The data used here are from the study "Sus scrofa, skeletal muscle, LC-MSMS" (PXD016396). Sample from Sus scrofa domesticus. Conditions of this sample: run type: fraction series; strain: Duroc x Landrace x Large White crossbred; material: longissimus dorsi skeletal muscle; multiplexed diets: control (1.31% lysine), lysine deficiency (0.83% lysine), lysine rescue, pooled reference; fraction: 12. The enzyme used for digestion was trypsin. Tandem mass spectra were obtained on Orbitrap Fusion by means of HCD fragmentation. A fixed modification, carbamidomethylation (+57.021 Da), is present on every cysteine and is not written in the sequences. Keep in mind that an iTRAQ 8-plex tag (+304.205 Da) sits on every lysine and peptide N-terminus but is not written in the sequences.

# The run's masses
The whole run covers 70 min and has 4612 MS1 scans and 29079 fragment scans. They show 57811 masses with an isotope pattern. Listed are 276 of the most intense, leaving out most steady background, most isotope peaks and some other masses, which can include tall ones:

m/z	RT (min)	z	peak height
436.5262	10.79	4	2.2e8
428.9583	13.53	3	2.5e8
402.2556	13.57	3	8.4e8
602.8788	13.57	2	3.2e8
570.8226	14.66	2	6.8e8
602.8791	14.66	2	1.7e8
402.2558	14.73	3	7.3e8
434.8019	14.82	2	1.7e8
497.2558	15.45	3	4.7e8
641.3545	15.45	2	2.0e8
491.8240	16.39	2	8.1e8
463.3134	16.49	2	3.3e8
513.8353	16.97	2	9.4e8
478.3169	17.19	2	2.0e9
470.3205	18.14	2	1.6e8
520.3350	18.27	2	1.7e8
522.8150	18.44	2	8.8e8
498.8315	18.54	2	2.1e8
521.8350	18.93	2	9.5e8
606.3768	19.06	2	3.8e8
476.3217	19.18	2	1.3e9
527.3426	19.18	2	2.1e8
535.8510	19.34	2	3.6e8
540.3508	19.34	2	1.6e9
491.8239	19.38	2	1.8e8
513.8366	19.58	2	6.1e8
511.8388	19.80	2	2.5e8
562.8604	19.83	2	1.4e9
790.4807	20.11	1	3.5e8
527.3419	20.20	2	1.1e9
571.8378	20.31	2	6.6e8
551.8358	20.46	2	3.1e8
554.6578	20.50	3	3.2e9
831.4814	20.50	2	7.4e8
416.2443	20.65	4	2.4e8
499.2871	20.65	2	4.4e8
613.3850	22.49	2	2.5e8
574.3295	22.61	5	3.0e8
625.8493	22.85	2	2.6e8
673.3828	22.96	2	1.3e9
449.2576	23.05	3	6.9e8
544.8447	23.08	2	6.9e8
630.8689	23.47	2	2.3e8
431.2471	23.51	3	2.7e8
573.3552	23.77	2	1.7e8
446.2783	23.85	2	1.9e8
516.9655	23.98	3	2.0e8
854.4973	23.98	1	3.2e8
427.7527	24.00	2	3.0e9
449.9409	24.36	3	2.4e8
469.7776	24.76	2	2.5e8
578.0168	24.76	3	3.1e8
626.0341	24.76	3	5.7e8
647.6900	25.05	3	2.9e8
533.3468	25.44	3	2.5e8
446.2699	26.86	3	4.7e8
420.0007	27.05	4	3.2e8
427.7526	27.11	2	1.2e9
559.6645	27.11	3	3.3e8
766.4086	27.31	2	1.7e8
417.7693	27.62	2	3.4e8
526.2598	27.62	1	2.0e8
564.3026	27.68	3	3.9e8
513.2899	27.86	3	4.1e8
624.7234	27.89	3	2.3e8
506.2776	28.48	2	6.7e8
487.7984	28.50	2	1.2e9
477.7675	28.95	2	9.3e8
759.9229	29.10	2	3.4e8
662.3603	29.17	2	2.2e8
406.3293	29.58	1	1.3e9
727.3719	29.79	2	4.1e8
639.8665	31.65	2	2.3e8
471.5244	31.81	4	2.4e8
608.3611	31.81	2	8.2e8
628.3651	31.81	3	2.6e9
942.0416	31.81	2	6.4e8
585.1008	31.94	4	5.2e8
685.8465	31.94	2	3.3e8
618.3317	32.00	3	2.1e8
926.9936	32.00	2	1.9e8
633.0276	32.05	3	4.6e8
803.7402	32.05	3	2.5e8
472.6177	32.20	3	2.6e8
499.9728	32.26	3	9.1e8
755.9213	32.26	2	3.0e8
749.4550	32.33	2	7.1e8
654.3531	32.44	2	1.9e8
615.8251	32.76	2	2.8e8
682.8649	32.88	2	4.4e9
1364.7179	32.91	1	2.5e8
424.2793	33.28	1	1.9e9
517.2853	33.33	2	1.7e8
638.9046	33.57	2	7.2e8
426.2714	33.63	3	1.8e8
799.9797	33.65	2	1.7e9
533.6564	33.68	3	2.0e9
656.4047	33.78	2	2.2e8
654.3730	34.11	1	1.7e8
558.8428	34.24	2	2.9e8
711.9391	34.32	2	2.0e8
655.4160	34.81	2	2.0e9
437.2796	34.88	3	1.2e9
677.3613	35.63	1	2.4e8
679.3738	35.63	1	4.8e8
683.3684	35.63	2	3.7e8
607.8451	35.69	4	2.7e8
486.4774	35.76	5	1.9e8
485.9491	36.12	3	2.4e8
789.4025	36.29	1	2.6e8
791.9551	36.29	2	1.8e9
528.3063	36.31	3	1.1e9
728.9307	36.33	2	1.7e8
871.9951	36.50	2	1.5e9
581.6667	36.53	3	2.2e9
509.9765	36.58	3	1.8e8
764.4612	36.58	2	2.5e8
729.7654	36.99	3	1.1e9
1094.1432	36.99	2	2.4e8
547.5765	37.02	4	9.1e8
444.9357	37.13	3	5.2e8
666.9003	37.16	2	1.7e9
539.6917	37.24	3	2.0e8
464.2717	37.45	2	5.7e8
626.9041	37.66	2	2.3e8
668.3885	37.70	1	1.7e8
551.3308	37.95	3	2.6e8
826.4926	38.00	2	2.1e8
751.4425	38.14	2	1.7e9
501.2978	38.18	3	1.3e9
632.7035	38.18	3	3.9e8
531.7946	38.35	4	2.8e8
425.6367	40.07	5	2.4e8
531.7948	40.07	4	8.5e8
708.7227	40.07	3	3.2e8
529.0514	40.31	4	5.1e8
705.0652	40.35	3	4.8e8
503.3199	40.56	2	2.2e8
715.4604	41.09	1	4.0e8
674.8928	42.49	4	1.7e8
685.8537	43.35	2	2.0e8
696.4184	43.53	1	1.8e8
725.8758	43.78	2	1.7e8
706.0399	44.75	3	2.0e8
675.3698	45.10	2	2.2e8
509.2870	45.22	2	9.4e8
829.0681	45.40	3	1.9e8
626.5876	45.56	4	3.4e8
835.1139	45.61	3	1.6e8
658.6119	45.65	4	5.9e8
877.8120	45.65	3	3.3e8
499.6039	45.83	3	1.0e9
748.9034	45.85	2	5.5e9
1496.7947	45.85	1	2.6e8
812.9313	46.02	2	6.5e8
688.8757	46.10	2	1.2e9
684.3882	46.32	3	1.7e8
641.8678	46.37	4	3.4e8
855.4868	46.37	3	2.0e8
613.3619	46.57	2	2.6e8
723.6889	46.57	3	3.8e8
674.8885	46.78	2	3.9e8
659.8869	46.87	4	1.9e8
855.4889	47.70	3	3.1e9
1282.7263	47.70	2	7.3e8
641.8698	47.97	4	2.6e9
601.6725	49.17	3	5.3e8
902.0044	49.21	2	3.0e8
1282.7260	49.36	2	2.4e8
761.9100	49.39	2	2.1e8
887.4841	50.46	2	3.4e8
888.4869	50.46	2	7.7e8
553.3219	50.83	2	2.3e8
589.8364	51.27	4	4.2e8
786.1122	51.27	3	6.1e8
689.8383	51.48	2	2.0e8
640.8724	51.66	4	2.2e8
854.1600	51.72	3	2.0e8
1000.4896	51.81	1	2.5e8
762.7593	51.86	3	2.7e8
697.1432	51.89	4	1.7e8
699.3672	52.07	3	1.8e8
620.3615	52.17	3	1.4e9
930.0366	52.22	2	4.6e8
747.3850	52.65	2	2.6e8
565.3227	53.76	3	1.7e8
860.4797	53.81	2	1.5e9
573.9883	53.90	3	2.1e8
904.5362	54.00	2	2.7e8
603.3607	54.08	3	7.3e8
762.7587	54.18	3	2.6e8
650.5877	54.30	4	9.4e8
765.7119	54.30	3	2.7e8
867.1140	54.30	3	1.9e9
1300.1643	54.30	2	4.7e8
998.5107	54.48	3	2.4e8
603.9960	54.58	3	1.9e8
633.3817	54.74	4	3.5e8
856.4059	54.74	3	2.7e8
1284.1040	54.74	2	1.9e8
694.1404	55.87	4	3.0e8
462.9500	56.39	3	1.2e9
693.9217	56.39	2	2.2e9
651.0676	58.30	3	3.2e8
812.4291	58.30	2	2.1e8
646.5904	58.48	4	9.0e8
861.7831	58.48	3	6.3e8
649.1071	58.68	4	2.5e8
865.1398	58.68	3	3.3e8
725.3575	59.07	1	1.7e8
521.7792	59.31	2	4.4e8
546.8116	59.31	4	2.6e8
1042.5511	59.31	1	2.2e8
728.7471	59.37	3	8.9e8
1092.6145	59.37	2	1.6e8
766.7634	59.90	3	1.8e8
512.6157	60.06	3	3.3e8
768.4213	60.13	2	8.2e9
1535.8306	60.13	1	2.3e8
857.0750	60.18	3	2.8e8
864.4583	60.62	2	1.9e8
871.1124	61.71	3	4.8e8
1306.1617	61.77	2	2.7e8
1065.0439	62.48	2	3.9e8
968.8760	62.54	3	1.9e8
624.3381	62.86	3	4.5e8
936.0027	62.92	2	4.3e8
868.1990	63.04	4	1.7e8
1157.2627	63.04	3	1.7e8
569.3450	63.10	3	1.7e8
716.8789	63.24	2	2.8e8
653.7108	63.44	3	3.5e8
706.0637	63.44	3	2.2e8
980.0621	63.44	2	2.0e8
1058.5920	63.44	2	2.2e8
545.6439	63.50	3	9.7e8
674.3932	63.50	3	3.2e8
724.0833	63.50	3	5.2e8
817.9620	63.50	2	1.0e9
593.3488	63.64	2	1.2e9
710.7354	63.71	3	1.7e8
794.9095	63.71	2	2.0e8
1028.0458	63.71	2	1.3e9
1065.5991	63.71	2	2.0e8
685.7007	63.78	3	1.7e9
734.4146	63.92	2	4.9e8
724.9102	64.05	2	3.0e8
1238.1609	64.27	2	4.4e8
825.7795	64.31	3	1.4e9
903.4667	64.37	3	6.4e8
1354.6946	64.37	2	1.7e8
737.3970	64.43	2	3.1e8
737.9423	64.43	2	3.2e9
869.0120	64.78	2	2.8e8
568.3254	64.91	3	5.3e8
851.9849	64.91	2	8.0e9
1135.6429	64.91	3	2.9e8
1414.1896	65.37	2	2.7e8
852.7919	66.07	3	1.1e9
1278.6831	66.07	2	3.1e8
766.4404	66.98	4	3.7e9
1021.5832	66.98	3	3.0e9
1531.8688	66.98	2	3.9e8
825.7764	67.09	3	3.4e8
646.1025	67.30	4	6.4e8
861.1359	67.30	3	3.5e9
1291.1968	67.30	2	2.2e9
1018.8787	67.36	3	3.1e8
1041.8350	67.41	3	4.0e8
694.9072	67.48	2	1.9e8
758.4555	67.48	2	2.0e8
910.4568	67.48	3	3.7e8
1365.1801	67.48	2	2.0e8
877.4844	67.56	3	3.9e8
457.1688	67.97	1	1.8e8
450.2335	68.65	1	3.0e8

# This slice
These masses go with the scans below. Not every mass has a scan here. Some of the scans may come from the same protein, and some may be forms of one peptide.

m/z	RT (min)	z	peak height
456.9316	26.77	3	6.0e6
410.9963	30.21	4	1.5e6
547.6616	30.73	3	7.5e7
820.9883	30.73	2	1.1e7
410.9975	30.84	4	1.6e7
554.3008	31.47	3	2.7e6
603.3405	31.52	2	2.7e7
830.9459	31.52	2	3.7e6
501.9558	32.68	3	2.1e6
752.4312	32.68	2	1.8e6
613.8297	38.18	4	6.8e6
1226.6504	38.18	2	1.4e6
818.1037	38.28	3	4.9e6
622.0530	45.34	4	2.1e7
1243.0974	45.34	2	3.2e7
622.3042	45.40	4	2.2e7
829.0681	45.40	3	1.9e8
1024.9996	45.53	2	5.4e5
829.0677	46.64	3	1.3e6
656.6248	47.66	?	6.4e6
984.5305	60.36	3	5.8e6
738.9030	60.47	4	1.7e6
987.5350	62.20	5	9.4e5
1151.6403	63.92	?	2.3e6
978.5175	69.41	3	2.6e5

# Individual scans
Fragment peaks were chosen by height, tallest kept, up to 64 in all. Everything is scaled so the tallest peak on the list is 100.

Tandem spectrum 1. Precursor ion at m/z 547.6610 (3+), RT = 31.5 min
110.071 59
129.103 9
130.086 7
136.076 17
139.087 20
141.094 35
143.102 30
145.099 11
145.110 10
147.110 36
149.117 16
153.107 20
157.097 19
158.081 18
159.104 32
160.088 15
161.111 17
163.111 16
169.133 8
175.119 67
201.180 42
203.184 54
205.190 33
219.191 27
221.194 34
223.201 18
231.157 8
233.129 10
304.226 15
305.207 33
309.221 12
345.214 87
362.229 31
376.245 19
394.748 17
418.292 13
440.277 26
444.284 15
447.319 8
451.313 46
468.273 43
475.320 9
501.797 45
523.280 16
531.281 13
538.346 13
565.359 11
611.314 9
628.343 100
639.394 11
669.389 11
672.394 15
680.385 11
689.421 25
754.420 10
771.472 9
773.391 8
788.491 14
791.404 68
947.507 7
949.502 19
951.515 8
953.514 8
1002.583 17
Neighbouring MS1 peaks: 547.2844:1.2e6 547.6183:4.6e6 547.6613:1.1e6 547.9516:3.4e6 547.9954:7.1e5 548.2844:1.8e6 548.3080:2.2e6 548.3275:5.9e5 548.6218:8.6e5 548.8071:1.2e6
Matched peaks: 451.313 -> y_1 | 538.346 -> y_2 | 639.394 -> y_3 | 754.420 -> y_4 | 231.157 -> b_1^2 | 689.421 -> b_3 | 345.214 -> b_3^2 | 788.491 -> b_4 | 394.748 -> b_4^2 | 444.284 -> b_5^2 | 1002.583 -> b_6 | 501.797 -> b_6^2 | 468.273 -> y_6-17^2 | 672.394 -> b_3-17
Top candidate: RLDVVDTSK
Confidence: 0.99
Protein: Titin (A0A480SN35)

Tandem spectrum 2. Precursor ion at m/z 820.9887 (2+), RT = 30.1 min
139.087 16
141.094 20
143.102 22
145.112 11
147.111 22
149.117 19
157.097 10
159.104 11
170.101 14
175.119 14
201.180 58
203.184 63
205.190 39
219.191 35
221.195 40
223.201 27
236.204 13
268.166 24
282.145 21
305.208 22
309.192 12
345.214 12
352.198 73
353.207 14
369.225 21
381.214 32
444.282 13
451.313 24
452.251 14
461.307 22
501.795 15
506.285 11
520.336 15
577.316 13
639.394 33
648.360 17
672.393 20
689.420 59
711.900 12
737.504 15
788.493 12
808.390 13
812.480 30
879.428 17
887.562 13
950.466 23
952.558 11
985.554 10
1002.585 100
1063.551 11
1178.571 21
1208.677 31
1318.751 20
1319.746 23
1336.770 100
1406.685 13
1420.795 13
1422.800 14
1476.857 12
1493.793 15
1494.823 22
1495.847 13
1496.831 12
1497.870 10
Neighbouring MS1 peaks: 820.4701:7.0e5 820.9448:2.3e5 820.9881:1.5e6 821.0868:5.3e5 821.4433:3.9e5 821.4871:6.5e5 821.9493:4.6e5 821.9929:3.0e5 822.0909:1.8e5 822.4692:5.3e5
The same neutral mass as scan 1, in a different charge state. Recurring here: scan 1's b_3, b_4, b_5^2, b_6, b_6^2, y_1 and y_3.
Matched peaks: 451.313 -> y_1 | 639.394 -> y_3 | 952.558 -> y_6 | 461.307 -> b_1 | 689.420 -> b_3 | 788.493 -> b_4 | 887.562 -> b_5 | 444.282 -> b_5^2 | 1002.585 -> b_6 | 501.795 -> b_6^2 | 520.336 -> y_2-18 | 672.393 -> b_3-17 | 985.554 -> b_6-17 | 812.480 -> precursor-17^2
Top candidate: RLDVVDTSK
Confidence: 0.98
Protein: Titin (A0A480SN35)

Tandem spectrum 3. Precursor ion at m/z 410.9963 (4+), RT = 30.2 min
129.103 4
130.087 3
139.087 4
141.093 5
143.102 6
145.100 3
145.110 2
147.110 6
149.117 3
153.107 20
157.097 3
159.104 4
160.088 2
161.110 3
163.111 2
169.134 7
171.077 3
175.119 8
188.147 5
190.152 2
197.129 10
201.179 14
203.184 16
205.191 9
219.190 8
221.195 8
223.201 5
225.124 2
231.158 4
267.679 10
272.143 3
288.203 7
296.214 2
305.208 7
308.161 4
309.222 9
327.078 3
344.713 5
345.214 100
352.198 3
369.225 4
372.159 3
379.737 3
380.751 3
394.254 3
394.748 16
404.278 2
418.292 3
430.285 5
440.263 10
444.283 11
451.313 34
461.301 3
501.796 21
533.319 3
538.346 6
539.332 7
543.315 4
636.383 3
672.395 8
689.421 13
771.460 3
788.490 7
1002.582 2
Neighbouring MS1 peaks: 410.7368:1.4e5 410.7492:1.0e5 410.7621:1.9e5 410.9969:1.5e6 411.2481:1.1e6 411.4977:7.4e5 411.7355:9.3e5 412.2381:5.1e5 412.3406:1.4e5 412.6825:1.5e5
The same neutral mass as scan 1, at another charge. Recurring here: that scan's b_3^2, b_4, b_4^2, b_5^2, b_6, b_6^2, y_1 and y_2.
Matched peaks: 451.313 -> y_1 | 538.346 -> y_2 | 231.158 -> b_1^2 | 689.421 -> b_3 | 345.214 -> b_3^2 | 788.490 -> b_4 | 394.748 -> b_4^2 | 444.283 -> b_5^2 | 1002.582 -> b_6 | 501.796 -> b_6^2 | 672.395 -> b_3-17 | 771.460 -> b_4-17 | 543.315 -> b_7-18^2
Top candidate: RLDVVDTSK
Confidence: 0.99
Protein: Titin (A0A480SN35)

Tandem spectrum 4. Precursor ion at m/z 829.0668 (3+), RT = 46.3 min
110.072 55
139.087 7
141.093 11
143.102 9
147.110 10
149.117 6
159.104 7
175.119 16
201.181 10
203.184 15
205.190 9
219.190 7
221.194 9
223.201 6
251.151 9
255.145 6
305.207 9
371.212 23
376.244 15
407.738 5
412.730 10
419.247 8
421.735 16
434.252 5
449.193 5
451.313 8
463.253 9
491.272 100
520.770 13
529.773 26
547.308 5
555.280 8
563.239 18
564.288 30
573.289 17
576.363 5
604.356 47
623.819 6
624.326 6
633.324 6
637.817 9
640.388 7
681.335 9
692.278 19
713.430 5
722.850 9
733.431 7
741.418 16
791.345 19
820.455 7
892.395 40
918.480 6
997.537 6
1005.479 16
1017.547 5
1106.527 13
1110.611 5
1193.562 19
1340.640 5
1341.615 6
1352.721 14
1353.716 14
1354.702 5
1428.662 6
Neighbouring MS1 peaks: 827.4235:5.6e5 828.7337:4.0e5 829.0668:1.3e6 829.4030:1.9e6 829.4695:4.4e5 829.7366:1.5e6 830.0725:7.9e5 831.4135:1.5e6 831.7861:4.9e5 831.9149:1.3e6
Matched peaks: 175.119 -> y_1 | 449.193 -> y_3 | 563.239 -> y_4 | 692.278 -> y_5 | 791.345 -> y_6 | 892.395 -> y_7 | 1005.479 -> y_8 | 1106.527 -> y_9 | 1193.562 -> y_10 | 1340.640 -> y_11 | 376.244 -> b_1 | 491.272 -> b_2 | 604.356 -> b_3 | 741.418 -> b_4 | 371.212 -> b_4^2 | 421.735 -> b_5^2 | 529.773 -> b_7^2 | 573.289 -> b_8^2 | 412.730 -> b_5-18^2 | 463.253 -> b_6-18^2 | 520.770 -> b_7-18^2 | 564.288 -> b_8-18^2 | 637.817 -> b_9-18^2 | 681.335 -> b_10-18^2 | 576.363 -> a_3 | 251.151 -> internal IH | 110.072 -> immonium H
Top candidate: ADIHTTDSFSTLTVENCNR
Confidence: 0.99
Protein: Titin (A0A480SN35)

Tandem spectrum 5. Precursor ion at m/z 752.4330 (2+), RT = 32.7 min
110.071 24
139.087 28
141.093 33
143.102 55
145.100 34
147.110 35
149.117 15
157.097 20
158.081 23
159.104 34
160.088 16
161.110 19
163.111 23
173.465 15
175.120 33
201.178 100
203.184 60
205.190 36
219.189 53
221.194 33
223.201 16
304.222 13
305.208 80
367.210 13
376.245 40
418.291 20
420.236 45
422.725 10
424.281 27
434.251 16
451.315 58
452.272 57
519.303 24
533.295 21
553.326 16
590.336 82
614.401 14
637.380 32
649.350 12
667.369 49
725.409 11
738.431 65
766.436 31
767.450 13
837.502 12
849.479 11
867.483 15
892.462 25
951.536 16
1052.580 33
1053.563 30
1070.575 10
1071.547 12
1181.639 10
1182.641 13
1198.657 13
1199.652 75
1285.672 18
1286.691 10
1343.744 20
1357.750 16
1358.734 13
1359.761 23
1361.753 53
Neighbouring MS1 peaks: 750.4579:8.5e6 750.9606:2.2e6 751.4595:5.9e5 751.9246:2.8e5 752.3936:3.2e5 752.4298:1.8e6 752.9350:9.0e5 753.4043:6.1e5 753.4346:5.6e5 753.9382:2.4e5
Matched peaks: 451.315 -> y_1 | 637.380 -> y_3 | 738.431 -> y_4 | 837.502 -> y_5 | 951.536 -> y_6 | 1052.580 -> y_7 | 452.272 -> b_1 | 553.326 -> b_2 | 667.369 -> b_3 | 766.436 -> b_4 | 867.483 -> b_5 | 649.350 -> b_3-18 | 849.479 -> b_5-18 | 424.281 -> a_1
Top candidate: FTNVTGEK
Confidence: 0.99
Protein: Titin (A0A480SN35)

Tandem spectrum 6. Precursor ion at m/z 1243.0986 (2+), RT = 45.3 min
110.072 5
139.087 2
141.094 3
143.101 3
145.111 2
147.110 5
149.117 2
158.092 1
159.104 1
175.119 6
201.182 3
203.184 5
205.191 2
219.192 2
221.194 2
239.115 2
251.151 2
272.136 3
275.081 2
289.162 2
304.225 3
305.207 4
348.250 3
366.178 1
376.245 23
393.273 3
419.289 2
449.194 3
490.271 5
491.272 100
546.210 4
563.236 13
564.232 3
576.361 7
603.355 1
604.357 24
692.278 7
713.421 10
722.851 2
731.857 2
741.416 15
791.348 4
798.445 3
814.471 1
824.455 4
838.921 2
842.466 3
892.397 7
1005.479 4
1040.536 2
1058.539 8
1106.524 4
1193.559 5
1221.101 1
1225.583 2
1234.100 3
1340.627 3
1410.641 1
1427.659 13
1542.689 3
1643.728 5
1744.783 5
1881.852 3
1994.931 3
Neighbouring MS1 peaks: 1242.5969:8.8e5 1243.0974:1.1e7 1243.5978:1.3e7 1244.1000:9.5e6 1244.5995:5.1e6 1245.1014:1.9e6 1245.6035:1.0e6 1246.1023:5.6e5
The same neutral mass as scan 4, in a different charge state. The peaks in common include that scan's y_4, y_5, y_6, y_7, y_8, y_9, y_10 and y_11.
Matched peaks: 175.119 -> y_1 | 289.162 -> y_2 | 449.194 -> y_3 | 563.236 -> y_4 | 692.278 -> y_5 | 791.348 -> y_6 | 892.397 -> y_7 | 1005.479 -> y_8 | 1106.524 -> y_9 | 1193.559 -> y_10 | 1340.627 -> y_11 | 1427.659 -> y_12 | 1542.689 -> y_13 | 1643.728 -> y_14 | 1744.783 -> y_15 | 1881.852 -> y_16 | 1994.931 -> y_17 | 376.245 -> b_1 | 491.272 -> b_2 | 604.357 -> b_3 | 741.416 -> b_4 | 842.466 -> b_5 | 1058.539 -> b_7 | 158.092 -> y_1-17 | 272.136 -> y_2-17 | 546.210 -> y_4-17 | 1410.641 -> y_12-17 | 824.455 -> b_5-18 | 1040.536 -> b_7-18 | 731.857 -> b_11-18^2 | 838.921 -> b_13-18^2 | 348.250 -> a_1 | 576.361 -> a_3 | 713.421 -> a_4 | 814.471 -> a_5 | 1234.100 -> precursor-18^2 | 239.115 -> internal HT | 251.151 -> internal IH | 275.081 -> internal NC | 366.178 -> internal DIH | 110.072 -> immonium H
Top candidate: ADIHTTDSFSTLTVENCNR
Confidence: 0.99
Protein: Titin (A0A480SN35)

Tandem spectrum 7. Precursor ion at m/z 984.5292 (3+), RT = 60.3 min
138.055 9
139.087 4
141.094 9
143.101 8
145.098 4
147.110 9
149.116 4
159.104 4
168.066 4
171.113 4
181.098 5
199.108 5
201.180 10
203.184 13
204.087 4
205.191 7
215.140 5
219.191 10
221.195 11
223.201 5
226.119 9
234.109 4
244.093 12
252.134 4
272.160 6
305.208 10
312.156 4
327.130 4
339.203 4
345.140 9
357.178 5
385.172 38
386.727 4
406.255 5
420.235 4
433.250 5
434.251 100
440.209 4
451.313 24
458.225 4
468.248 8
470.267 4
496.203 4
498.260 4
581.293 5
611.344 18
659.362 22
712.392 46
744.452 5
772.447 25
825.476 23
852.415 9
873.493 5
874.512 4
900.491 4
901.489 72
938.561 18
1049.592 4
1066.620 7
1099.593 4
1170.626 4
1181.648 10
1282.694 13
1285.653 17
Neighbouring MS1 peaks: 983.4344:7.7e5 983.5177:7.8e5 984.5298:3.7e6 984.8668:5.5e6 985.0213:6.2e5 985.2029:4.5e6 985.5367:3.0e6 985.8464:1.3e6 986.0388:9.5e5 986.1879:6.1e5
Matched peaks: 451.313 -> y_1 | 611.344 -> y_2 | 712.392 -> y_3 | 825.476 -> y_4 | 938.561 -> y_5 | 1066.620 -> y_6 | 1181.648 -> y_7 | 1282.694 -> y_8 | 434.251 -> b_1 | 659.362 -> b_3 | 772.447 -> b_4 | 901.489 -> b_5 | 1099.593 -> b_7 | 1170.626 -> b_8 | 1285.653 -> b_9 | 1049.592 -> y_6-17 | 406.255 -> a_1 | 744.452 -> a_4 | 873.493 -> a_5 | 171.113 -> internal GI | 181.098 -> internal PT-18 | 199.108 -> internal PT | 215.140 -> internal LT | 226.119 -> internal PQ | 244.093 -> internal N(+0.98)Q | 272.160 -> internal LTG | 327.130 -> internal TN(+0.98)Q-18 | 339.203 -> internal PQI | 345.140 -> internal TN(+0.98)Q | 357.178 -> internal N(+0.98)QL | 385.172 -> internal PTAD | 458.225 -> internal ITN(+0.98)Q
Top candidate: EPQIEPTADLTGITN(+0.98)QLITCK
Confidence: 0.98
Protein: Titin (A0A480SN35)

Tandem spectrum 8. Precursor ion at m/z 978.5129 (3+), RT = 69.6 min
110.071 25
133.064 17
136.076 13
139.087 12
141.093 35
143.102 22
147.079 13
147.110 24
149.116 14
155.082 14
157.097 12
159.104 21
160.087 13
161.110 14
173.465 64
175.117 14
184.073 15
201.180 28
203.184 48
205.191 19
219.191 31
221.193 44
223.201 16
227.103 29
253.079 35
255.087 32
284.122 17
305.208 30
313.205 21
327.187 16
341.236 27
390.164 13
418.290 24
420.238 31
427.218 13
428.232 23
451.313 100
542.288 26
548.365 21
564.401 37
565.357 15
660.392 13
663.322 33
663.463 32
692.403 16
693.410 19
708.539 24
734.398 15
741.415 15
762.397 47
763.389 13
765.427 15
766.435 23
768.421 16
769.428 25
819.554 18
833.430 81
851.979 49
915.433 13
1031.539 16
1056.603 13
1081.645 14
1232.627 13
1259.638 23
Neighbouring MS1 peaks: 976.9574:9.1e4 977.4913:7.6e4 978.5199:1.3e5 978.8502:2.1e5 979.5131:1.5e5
Matched peaks: 451.313 -> y_1 | 564.401 -> y_2 | 663.463 -> y_3 | 819.554 -> y_5 | 1081.645 -> y_7 | 420.238 -> b_1 | 663.322 -> b_3 | 762.397 -> b_4 | 833.430 -> b_5 | 1031.539 -> b_7 | 1259.638 -> b_9 | 734.398 -> a_4 | 284.122 -> internal GPE | 390.164 -> internal PEY | 427.218 -> internal PTVE | 136.076 -> immonium Y
Top candidate: DENVAPTVEFGPEYFDGVVIK
Confidence: 0.99
Protein: Titin (A0A480SN35)

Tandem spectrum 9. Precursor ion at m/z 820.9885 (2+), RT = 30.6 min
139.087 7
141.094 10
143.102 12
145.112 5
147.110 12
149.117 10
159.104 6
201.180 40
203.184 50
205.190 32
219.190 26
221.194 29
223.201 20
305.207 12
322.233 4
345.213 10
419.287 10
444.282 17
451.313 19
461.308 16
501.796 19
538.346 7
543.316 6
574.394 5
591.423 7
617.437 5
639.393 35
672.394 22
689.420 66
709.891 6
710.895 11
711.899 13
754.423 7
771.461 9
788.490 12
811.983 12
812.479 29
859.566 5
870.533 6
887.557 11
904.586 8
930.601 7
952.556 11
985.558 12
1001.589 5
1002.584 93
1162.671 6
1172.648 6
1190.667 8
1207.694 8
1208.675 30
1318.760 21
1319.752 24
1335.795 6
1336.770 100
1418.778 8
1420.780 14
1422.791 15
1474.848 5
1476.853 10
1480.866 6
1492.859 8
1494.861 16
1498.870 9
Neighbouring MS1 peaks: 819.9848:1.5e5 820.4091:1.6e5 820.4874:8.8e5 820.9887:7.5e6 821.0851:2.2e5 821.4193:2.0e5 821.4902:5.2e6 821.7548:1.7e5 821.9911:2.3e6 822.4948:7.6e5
The same precursor as scan 2 and at about the same time. Shared peaks include that scan's b_4, b_5, b_5^2, b_6, b_6^2, y_1, y_3 and y_6.
Matched peaks: 451.313 -> y_1 | 538.346 -> y_2 | 639.393 -> y_3 | 754.423 -> y_4 | 952.556 -> y_6 | 461.308 -> b_1 | 574.394 -> b_2 | 689.420 -> b_3 | 788.490 -> b_4 | 887.557 -> b_5 | 444.282 -> b_5^2 | 1002.584 -> b_6 | 501.796 -> b_6^2 | 1190.667 -> b_8 | 672.394 -> b_3-17 | 771.461 -> b_4-17 | 870.533 -> b_5-17 | 985.558 -> b_6-17 | 543.316 -> b_7-18^2 | 1172.648 -> b_8-18 | 859.566 -> a_5 | 1162.671 -> a_8 | 811.983 -> precursor-18^2 | 812.479 -> precursor-17^2
Top candidate: RLDVVDTSK
Confidence: 0.99
Protein: Titin (A0A480SN35)

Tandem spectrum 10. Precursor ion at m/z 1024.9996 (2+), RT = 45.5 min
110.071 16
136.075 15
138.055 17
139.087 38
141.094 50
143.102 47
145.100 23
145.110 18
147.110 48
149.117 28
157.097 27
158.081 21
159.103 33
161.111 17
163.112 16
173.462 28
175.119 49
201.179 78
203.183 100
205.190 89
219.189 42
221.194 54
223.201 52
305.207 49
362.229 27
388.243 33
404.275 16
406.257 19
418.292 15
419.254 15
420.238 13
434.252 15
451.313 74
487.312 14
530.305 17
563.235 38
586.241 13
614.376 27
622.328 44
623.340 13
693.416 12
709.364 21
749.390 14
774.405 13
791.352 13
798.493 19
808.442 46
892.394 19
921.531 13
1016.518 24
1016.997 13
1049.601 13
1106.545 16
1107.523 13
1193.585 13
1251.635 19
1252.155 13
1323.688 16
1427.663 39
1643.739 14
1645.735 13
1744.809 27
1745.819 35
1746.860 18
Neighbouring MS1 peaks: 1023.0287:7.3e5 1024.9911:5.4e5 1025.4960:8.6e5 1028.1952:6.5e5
Compared with scan 4, this peptide measures about 436.19 Da lighter. Shared peaks include scan 4's y_1, y_4, y_6, y_7 and y_9.
Matched peaks: 175.119 -> y_1 | 563.235 -> y_4 | 791.352 -> y_6 | 892.394 -> y_7 | 1106.545 -> y_9 | 1427.663 -> y_12 | 1643.739 -> y_14 | 406.257 -> b_1 | 622.328 -> b_3 | 709.364 -> b_4
Top candidate: TTDSFSTLTVENCNR
Confidence: 0.99
Protein: Titin (A0A480SN35)

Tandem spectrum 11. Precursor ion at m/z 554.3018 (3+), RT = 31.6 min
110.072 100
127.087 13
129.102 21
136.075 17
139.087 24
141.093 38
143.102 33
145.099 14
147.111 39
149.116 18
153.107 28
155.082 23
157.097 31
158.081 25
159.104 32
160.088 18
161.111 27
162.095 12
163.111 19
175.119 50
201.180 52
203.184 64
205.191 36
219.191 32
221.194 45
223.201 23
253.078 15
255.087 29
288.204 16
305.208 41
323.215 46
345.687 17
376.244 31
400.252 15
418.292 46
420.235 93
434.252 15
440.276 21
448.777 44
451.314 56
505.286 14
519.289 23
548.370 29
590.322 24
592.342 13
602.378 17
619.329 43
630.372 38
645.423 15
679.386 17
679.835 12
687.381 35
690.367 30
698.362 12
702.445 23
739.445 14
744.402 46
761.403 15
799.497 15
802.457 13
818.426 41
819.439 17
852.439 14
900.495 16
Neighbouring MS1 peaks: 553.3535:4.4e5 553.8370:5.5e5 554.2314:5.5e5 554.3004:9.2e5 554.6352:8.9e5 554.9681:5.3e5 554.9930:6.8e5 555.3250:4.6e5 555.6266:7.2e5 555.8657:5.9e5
Matched peaks: 175.119 -> y_1 | 519.289 -> y_5 | 590.322 -> y_6 | 687.381 -> y_7 | 744.402 -> y_8 | 900.495 -> y_10 | 376.244 -> b_1 | 505.286 -> b_2 | 619.329 -> b_3 | 690.367 -> b_4 | 761.403 -> b_5 | 818.426 -> b_6 | 305.208 -> cleaved tag
Top candidate: AENAAGVGPASGISR
Confidence: 0.99
Protein: Titin (A0A480SN35)

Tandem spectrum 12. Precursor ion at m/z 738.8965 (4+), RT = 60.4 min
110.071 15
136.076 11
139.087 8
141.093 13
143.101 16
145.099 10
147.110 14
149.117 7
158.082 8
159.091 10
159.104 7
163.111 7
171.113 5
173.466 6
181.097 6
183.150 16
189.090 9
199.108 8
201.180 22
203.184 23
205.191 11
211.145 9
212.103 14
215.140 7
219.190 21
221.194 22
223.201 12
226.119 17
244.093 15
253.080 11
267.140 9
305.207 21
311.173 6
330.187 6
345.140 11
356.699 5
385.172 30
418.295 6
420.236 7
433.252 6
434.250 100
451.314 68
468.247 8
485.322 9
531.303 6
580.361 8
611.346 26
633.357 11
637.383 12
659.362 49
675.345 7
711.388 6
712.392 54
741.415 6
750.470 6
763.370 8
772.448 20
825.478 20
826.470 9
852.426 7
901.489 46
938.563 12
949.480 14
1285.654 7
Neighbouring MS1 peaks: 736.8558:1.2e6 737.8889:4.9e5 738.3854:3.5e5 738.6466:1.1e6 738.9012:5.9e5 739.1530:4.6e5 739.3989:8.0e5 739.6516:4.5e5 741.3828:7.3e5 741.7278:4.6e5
Matched peaks: 451.314 -> y_1 | 611.346 -> y_2 | 712.392 -> y_3 | 356.699 -> y_3^2 | 825.478 -> y_4 | 938.563 -> y_5 | 434.250 -> b_1 | 531.303 -> b_2 | 659.362 -> b_3 | 772.448 -> b_4 | 901.489 -> b_5 | 1285.654 -> b_9 | 171.113 -> internal GI | 181.097 -> internal PT-18 | 199.108 -> internal PT | 215.140 -> internal LT | 226.119 -> internal PQ | 244.093 -> internal N(+0.98)Q | 345.140 -> internal TN(+0.98)Q | 385.172 -> internal PTAD
Top candidate: EPQIEPTADLTGITN(+0.98)QLITCK at M+1
Confidence: 0.60
Lower-ranked matches: EPQIEPTADLTGITNQLITCK at M+2 0.15; EPQIEPTADLTGITNQ(+0.98)LITCK at M+1 0.15
The 1 Da shift has two readings: isotope or deamidation.
Protein: Titin (A0A480SN35)

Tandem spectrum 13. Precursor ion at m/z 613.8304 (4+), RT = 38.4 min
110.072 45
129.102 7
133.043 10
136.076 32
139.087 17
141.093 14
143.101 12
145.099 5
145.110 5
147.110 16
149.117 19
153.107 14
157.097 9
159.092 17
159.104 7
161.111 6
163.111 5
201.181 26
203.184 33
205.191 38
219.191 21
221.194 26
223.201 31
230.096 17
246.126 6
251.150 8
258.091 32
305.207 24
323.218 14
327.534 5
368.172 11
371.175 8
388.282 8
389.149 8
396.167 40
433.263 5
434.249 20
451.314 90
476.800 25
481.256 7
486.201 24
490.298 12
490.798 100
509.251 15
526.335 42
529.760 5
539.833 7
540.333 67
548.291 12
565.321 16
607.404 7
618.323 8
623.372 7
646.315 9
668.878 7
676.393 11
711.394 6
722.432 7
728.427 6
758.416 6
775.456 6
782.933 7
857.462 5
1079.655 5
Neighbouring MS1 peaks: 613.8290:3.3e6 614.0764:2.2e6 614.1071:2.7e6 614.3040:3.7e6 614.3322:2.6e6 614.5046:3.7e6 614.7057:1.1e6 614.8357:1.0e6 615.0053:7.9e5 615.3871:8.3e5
Matched peaks: 451.314 -> y_1 | 728.427 -> y_3 | 434.249 -> b_1 | 548.291 -> b_2 | 490.798 -> b_3^2 | 1079.655 -> b_4 | 540.333 -> b_4^2 | 668.878 -> b_6^2 | 782.933 -> b_8^2 | 711.394 -> y_3-17 | 133.043 -> immonium C(cam) | 136.076 -> immonium Y | 305.207 -> cleaved tag
Top candidate: ENKVPCLDCNYK
Confidence: 0.99
Protein: Titin (A0A480SN35)

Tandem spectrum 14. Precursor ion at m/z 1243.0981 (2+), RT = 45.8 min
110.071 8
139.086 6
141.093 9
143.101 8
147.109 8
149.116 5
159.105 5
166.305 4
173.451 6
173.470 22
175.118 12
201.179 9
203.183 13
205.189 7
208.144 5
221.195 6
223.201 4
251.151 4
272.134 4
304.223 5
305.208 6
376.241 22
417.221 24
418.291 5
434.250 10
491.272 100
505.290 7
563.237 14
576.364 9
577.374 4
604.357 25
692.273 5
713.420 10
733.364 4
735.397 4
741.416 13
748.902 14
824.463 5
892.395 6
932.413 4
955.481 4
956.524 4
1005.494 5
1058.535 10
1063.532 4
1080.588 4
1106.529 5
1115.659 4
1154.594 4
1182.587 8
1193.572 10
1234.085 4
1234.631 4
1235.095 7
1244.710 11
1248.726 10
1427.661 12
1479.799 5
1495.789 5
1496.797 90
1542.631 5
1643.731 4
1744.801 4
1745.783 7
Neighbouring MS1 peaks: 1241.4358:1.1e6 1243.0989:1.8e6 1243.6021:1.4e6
Same precursor as scan 6. The peaks in common include that scan's y_5, y_7, y_8, y_9, y_10, y_12, y_14 and y_15.
Matched peaks: 175.118 -> y_1 | 563.237 -> y_4 | 692.273 -> y_5 | 892.395 -> y_7 | 1005.494 -> y_8 | 1106.529 -> y_9 | 1193.572 -> y_10 | 1427.661 -> y_12 | 1643.731 -> y_14 | 1744.801 -> y_15 | 491.272 -> b_2 | 604.357 -> b_3 | 741.416 -> b_4 | 1058.535 -> b_7 | 272.134 -> y_2-17 | 932.413 -> y_16-18^2 | 824.463 -> b_5-18 | 576.364 -> a_3 | 713.420 -> a_4 | 1234.085 -> precursor-18^2 | 110.071 -> immonium H
Top candidate: ADIHTTDSFSTLTVENCNR
Confidence: 0.99
Protein: Titin (A0A480SN35)

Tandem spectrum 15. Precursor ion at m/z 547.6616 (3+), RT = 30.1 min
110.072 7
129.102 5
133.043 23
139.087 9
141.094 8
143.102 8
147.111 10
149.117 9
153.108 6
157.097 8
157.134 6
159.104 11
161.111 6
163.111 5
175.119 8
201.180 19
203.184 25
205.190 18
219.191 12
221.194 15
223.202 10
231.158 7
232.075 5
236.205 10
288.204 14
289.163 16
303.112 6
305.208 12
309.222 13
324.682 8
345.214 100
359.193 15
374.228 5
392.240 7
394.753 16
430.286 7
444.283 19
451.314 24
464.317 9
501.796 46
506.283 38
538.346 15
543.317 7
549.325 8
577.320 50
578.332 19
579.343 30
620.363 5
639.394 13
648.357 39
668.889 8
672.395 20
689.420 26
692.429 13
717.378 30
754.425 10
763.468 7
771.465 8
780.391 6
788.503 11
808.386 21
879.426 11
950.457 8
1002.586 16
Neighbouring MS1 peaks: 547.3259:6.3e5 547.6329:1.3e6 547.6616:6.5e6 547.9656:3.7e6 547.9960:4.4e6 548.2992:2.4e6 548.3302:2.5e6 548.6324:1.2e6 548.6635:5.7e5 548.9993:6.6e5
The same neutral mass as scan 2, in a different charge state and at about the same time. Recurring here: that scan's b_3, b_4, b_5^2, b_6, b_6^2, y_1 and y_3.
Matched peaks: 451.314 -> y_1 | 538.346 -> y_2 | 639.394 -> y_3 | 754.425 -> y_4 | 231.158 -> b_1^2 | 689.420 -> b_3 | 345.214 -> b_3^2 | 788.503 -> b_4 | 394.753 -> b_4^2 | 444.283 -> b_5^2 | 1002.586 -> b_6 | 501.796 -> b_6^2 | 672.395 -> b_3-17 | 771.465 -> b_4-17 | 543.317 -> b_7-18^2
Top candidate: RLDVVDTSK
Confidence: 0.99
Protein: Titin (A0A480SN35)

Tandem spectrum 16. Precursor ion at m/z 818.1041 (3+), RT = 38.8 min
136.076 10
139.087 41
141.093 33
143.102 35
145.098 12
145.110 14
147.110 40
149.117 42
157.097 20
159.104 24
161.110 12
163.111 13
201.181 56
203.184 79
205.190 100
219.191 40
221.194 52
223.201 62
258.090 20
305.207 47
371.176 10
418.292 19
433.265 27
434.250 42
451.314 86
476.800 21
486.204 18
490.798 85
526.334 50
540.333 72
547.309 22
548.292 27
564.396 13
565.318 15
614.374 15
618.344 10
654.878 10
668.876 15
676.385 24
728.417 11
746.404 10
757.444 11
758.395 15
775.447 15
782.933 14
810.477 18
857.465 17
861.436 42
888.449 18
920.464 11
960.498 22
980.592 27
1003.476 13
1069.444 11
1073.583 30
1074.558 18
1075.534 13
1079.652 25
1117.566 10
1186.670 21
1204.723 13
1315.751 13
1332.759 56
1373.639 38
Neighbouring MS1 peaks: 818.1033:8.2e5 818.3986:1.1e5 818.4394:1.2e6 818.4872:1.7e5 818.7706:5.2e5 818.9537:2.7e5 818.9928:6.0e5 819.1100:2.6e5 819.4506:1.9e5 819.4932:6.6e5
The same neutral mass as scan 13, at another charge and at about the same time. Recurring here: scan 13's b_2, b_3^2, b_4, b_4^2, b_6^2, b_8^2, y_1 and y_3.
Matched peaks: 451.314 -> y_1 | 614.374 -> y_2 | 728.417 -> y_3 | 888.449 -> y_4 | 1003.476 -> y_5 | 1373.639 -> y_8 | 434.250 -> b_1 | 548.292 -> b_2 | 980.592 -> b_3 | 490.798 -> b_3^2 | 1079.652 -> b_4 | 540.333 -> b_4^2 | 668.876 -> b_6^2 | 782.933 -> b_8^2 | 136.076 -> immonium Y
Top candidate: ENKVPCLDCNYK
Confidence: 0.99
Protein: Titin (A0A480SN35)

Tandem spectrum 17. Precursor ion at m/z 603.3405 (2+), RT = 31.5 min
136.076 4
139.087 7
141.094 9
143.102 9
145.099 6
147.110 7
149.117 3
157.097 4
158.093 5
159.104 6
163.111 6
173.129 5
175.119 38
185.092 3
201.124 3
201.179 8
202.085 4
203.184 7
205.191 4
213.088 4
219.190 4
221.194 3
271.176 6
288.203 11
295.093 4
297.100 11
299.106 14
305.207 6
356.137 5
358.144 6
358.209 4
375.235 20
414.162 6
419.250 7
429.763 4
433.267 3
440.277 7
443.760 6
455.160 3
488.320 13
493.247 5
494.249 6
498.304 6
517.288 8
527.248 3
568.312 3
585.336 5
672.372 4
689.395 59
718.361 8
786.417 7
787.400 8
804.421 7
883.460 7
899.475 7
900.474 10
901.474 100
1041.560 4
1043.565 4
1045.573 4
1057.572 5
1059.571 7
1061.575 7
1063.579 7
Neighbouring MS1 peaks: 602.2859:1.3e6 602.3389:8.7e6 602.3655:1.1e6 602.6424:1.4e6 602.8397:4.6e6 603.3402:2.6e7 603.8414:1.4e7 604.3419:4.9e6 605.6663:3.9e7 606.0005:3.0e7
Matched peaks: 175.119 -> y_1 | 288.203 -> y_2 | 375.235 -> y_3 | 488.320 -> y_4 | 689.395 -> y_6 | 804.421 -> y_7 | 517.288 -> b_2 | 718.361 -> b_4 | 158.093 -> y_1-17 | 271.176 -> y_2-17 | 358.209 -> y_3-17 | 585.336 -> y_5-17 | 672.372 -> y_6-17 | 786.417 -> y_7-18 | 787.400 -> y_7-17 | 900.474 -> b_6-18 | 173.129 -> internal LS-28 | 201.124 -> internal LS
Top candidate: PDSNLSIR
Confidence: 0.99
Protein: Titin (A0A480SN35)

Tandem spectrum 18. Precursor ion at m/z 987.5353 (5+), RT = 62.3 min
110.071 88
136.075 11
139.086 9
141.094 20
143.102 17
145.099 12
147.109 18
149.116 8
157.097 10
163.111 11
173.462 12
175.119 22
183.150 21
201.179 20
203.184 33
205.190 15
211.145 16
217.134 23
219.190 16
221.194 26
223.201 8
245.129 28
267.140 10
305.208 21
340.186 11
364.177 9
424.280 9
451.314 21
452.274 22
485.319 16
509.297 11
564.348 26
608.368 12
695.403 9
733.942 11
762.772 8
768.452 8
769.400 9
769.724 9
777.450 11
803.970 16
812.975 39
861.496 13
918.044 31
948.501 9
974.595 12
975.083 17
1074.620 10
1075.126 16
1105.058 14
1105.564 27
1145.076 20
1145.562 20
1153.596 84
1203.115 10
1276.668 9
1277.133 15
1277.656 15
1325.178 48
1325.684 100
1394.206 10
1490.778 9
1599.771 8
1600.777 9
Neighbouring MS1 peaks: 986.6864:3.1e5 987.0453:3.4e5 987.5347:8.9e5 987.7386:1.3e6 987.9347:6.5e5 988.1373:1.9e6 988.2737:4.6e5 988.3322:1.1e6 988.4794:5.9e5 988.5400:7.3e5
Matched peaks: 175.119 -> y_1 | 948.501 -> y_9 | 1599.771 -> y_14 | 1105.058 -> y_20^2 | 1153.596 -> y_21^2 | 769.400 -> y_21^3 | 1203.115 -> y_22^2 | 1276.668 -> y_23^2 | 1325.178 -> y_24^2 | 452.274 -> b_1 | 509.297 -> b_2 | 608.368 -> b_3 | 695.403 -> b_4 | 564.348 -> b_5^2 | 733.942 -> b_8^2 | 777.450 -> b_9^2 | 812.975 -> b_10^2 | 861.496 -> b_11^2 | 918.044 -> b_12^2 | 974.595 -> b_13^2 | 1074.620 -> b_15^2 | 245.129 -> y_4-17^2 | 1145.076 -> y_21-17^2 | 768.452 -> b_9-18^2 | 803.970 -> b_10-18^2 | 424.280 -> a_1 | 157.097 -> internal GV | 183.150 -> internal PL-28 | 211.145 -> internal PL | 340.186 -> internal PLE | 110.071 -> immonium H | 136.075 -> immonium Y | 1075.126 -> b_15^2 iso1 | 1105.564 -> y_20^2 iso1 | 1325.684 -> y_24^2 iso1 | 1600.777 -> y_14 iso1
Top candidate: FGVSKPLESAPIIAEHPFVPPSAPTRPEVYYVSANAMSIR
Confidence: 0.99
Protein: Titin (A0A480SN35)

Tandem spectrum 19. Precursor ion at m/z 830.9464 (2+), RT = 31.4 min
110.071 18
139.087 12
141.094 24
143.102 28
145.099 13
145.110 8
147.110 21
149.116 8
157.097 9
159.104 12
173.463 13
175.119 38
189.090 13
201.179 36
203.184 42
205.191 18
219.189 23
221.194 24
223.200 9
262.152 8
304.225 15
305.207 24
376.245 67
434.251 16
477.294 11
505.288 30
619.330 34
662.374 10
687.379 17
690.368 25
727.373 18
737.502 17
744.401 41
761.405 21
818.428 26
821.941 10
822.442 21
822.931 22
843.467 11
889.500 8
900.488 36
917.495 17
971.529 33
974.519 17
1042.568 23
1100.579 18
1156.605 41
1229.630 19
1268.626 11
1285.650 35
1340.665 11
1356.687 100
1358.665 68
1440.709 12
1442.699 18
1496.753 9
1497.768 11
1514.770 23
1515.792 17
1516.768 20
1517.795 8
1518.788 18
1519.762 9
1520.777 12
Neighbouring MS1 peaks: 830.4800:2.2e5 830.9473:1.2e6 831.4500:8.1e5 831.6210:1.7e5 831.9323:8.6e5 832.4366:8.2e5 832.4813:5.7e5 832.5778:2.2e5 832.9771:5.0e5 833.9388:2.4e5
The same neutral mass as scan 11, at another charge and at about the same time. Recurring here: scan 11's b_3, b_4, b_5, b_6, y_1, y_7, y_8 and y_10.
Matched peaks: 175.119 -> y_1 | 262.152 -> y_2 | 687.379 -> y_7 | 744.401 -> y_8 | 843.467 -> y_9 | 900.488 -> y_10 | 971.529 -> y_11 | 1042.568 -> y_12 | 1156.605 -> y_13 | 1285.650 -> y_14 | 376.245 -> b_1 | 505.288 -> b_2 | 619.330 -> b_3 | 690.368 -> b_4 | 761.405 -> b_5 | 818.428 -> b_6 | 917.495 -> b_7 | 974.519 -> b_8 | 1229.630 -> b_11 | 727.373 -> y_8-17 | 1268.626 -> y_14-17 | 477.294 -> a_2 | 662.374 -> a_4 | 889.500 -> a_7 | 821.941 -> precursor-18^2 | 822.442 -> precursor-17^2 | 157.097 -> internal GV
Top candidate: AENAAGVGPASGISR
Confidence: 0.99
Protein: Titin (A0A480SN35)

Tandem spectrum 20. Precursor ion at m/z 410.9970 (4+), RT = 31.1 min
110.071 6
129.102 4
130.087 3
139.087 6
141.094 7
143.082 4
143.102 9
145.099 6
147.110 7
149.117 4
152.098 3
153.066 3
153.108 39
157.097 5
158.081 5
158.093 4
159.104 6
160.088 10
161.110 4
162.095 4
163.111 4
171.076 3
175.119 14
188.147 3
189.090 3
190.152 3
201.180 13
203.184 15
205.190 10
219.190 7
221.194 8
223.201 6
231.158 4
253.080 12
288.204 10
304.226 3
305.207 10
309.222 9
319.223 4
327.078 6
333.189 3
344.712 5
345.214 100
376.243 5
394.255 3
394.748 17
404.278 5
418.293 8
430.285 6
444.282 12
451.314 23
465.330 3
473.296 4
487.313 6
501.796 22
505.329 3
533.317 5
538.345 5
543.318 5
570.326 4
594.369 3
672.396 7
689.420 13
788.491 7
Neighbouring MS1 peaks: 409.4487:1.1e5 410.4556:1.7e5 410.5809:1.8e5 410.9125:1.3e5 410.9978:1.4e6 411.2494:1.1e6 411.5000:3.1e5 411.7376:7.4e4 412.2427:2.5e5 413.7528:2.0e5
Same neutral mass as scan 1, in a different charge state and at about the same time. The peaks in common include that scan's b_3, b_3^2, b_4, b_4^2, b_5^2, b_6^2, y_1 and y_2.
Matched peaks: 451.314 -> y_1 | 538.345 -> y_2 | 231.158 -> b_1^2 | 689.420 -> b_3 | 345.214 -> b_3^2 | 788.491 -> b_4 | 394.748 -> b_4^2 | 444.282 -> b_5^2 | 501.796 -> b_6^2 | 672.396 -> b_3-17 | 543.318 -> b_7-18^2
Top candidate: RLDVVDTSK
Confidence: 0.99
Protein: Titin (A0A480SN35)

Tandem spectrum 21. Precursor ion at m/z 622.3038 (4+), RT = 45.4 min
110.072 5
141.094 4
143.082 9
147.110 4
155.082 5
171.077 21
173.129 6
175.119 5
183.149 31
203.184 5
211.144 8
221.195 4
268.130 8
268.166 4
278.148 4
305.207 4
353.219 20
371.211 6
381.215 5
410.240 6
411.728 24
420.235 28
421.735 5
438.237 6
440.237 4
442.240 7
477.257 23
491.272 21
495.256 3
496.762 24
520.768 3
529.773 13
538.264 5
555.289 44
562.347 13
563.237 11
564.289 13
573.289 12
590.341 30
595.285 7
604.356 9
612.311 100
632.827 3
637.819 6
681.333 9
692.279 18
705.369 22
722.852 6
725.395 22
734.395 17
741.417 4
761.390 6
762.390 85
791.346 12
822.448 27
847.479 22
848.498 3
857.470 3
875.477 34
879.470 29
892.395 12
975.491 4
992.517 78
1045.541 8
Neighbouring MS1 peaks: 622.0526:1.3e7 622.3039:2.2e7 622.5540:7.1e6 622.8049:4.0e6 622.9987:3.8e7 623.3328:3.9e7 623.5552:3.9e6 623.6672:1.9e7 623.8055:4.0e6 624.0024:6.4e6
Matched peaks: 175.119 -> y_1 | 563.237 -> y_4 | 692.279 -> y_5 | 791.346 -> y_6 | 892.395 -> y_7 | 491.272 -> b_2 | 604.356 -> b_3 | 741.417 -> b_4 | 371.211 -> b_4^2 | 421.735 -> b_5^2 | 529.773 -> b_7^2 | 573.289 -> b_8^2 | 520.768 -> b_7-18^2 | 564.289 -> b_8-18^2 | 637.819 -> b_9-18^2 | 681.333 -> b_10-18^2 | 110.072 -> immonium H
Top candidate: ADIHTTDSFSTLTVENCNR at M+1
Confidence: 0.99
Protein: Titin (A0A480SN35)

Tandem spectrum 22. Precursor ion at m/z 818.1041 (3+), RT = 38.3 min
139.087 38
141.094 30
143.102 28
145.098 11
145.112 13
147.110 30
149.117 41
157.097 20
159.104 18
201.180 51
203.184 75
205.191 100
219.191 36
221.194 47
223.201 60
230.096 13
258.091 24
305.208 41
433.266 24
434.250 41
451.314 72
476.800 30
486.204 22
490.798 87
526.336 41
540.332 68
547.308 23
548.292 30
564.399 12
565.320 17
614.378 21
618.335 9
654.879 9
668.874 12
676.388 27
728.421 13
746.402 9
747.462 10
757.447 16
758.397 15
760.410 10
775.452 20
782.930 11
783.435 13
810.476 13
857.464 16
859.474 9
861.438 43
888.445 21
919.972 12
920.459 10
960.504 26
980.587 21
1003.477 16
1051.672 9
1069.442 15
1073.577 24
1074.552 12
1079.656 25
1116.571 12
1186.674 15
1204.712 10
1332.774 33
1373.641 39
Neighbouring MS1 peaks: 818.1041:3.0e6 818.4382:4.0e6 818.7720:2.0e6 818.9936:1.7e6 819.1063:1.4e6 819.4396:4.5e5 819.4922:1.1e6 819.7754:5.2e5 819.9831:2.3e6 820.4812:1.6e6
Same precursor as scan 16 and at about the same time. The peaks in common include scan 16's b_6^2, b_8^2, y_1, y_2, y_3, y_4, y_5 and y_8.
Matched peaks: 451.314 -> y_1 | 614.378 -> y_2 | 728.421 -> y_3 | 888.445 -> y_4 | 1003.477 -> y_5 | 1116.571 -> y_6 | 1373.641 -> y_8 | 434.250 -> b_1 | 548.292 -> b_2 | 980.587 -> b_3 | 490.798 -> b_3^2 | 1079.656 -> b_4 | 540.332 -> b_4^2 | 668.874 -> b_6^2 | 782.930 -> b_8^2 | 919.972 -> b_10^2 | 305.208 -> cleaved tag | 783.435 -> b_8^2 iso1
Top candidate: ENKVPCLDCNYK
Confidence: 0.99
Protein: Titin (A0A480SN35)

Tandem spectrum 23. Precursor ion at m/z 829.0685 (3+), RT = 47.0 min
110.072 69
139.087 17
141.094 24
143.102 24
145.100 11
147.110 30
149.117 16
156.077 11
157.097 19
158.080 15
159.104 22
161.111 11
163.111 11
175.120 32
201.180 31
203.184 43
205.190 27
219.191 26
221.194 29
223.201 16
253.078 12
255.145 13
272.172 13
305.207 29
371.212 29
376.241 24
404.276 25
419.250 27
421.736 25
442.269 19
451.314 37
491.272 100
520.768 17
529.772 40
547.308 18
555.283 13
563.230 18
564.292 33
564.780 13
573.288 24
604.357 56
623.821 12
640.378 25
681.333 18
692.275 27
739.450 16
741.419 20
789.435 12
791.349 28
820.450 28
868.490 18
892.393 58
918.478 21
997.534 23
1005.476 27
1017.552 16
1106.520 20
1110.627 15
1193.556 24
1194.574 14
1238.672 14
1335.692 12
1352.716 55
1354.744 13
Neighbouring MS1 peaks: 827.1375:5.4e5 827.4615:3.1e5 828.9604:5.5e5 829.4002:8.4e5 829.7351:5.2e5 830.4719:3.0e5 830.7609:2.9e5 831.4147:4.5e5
The same neutral mass as scan 6, in a different charge state, but 2 min later. Shared peaks include scan 6's y_1, y_4, y_5, y_6, y_7, y_8, y_9 and y_10.
Matched peaks: 175.120 -> y_1 | 563.230 -> y_4 | 692.275 -> y_5 | 791.349 -> y_6 | 892.393 -> y_7 | 1005.476 -> y_8 | 1106.520 -> y_9 | 1193.556 -> y_10 | 491.272 -> b_2 | 604.357 -> b_3 | 741.419 -> b_4 | 371.212 -> b_4^2 | 421.736 -> b_5^2 | 529.772 -> b_7^2 | 573.288 -> b_8^2 | 520.768 -> b_7-18^2 | 681.333 -> b_10-18^2 | 110.072 -> immonium H
Top candidate: ADIHTTDSFSTLTVENCNR
Confidence: 0.99
Protein: Titin (A0A480SN35)

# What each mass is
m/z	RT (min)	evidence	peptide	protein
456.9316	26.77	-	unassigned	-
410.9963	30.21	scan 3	RLDVVDTSK	Titin (A0A480SN35)
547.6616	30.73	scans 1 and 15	RLDVVDTSK	Titin (A0A480SN35)
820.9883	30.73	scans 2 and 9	RLDVVDTSK	Titin (A0A480SN35)
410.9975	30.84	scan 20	RLDVVDTSK	Titin (A0A480SN35)
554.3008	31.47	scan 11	AENAAGVGPASGISR	Titin (A0A480SN35)
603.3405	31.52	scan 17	PDSNLSIR	Titin (A0A480SN35)
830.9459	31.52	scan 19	AENAAGVGPASGISR	Titin (A0A480SN35)
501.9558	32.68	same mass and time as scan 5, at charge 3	FTNVTGEK	Titin (A0A480SN35)
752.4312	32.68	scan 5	FTNVTGEK	Titin (A0A480SN35)
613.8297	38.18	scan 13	ENKVPCLDCNYK	Titin (A0A480SN35)
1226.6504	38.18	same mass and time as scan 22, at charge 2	ENKVPCLDCNYK	Titin (A0A480SN35)
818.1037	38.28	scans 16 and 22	ENKVPCLDCNYK	Titin (A0A480SN35)
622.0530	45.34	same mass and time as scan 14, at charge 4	ADIHTTDSFSTLTVENCNR	Titin (A0A480SN35)
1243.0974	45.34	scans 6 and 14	ADIHTTDSFSTLTVENCNR	Titin (A0A480SN35)
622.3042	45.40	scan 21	ADIHTTDSFSTLTVENCNR at M+1	Titin (A0A480SN35)
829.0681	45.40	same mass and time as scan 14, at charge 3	ADIHTTDSFSTLTVENCNR	Titin (A0A480SN35)
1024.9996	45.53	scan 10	TTDSFSTLTVENCNR	Titin (A0A480SN35)
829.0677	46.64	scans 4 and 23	ADIHTTDSFSTLTVENCNR	Titin (A0A480SN35)
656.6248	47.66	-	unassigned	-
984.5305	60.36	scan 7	EPQIEPTADLTGITN(+0.98)QLITCK	Titin (A0A480SN35)
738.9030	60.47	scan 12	EPQIEPTADLTGITN(+0.98)QLITCK at M+1 (uncertain)	Titin (A0A480SN35)
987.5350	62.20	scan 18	FGVSKPLESAPIIAEHPFVPPSAPTRPEVYYVSANAMSIR	Titin (A0A480SN35)
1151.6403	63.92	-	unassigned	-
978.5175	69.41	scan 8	DENVAPTVEFGPEYFDGVVIK	Titin (A0A480SN35)

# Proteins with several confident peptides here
- Scans 1, 2, 3, 4, 5, 6, 7, 8, 9, 10, 11, 12, 13, 14, 15, 16, 17, 18, 19, 20, 21, 22 and 23: 10 peptides of Titin (A0A480SN35). These scans cover residues 22726-22746, 22836-22843, 23004-23018, 23169-23195, 23326-23334, 23415-23435, 23596-23635 and 23665-23676 of its 28113 residues.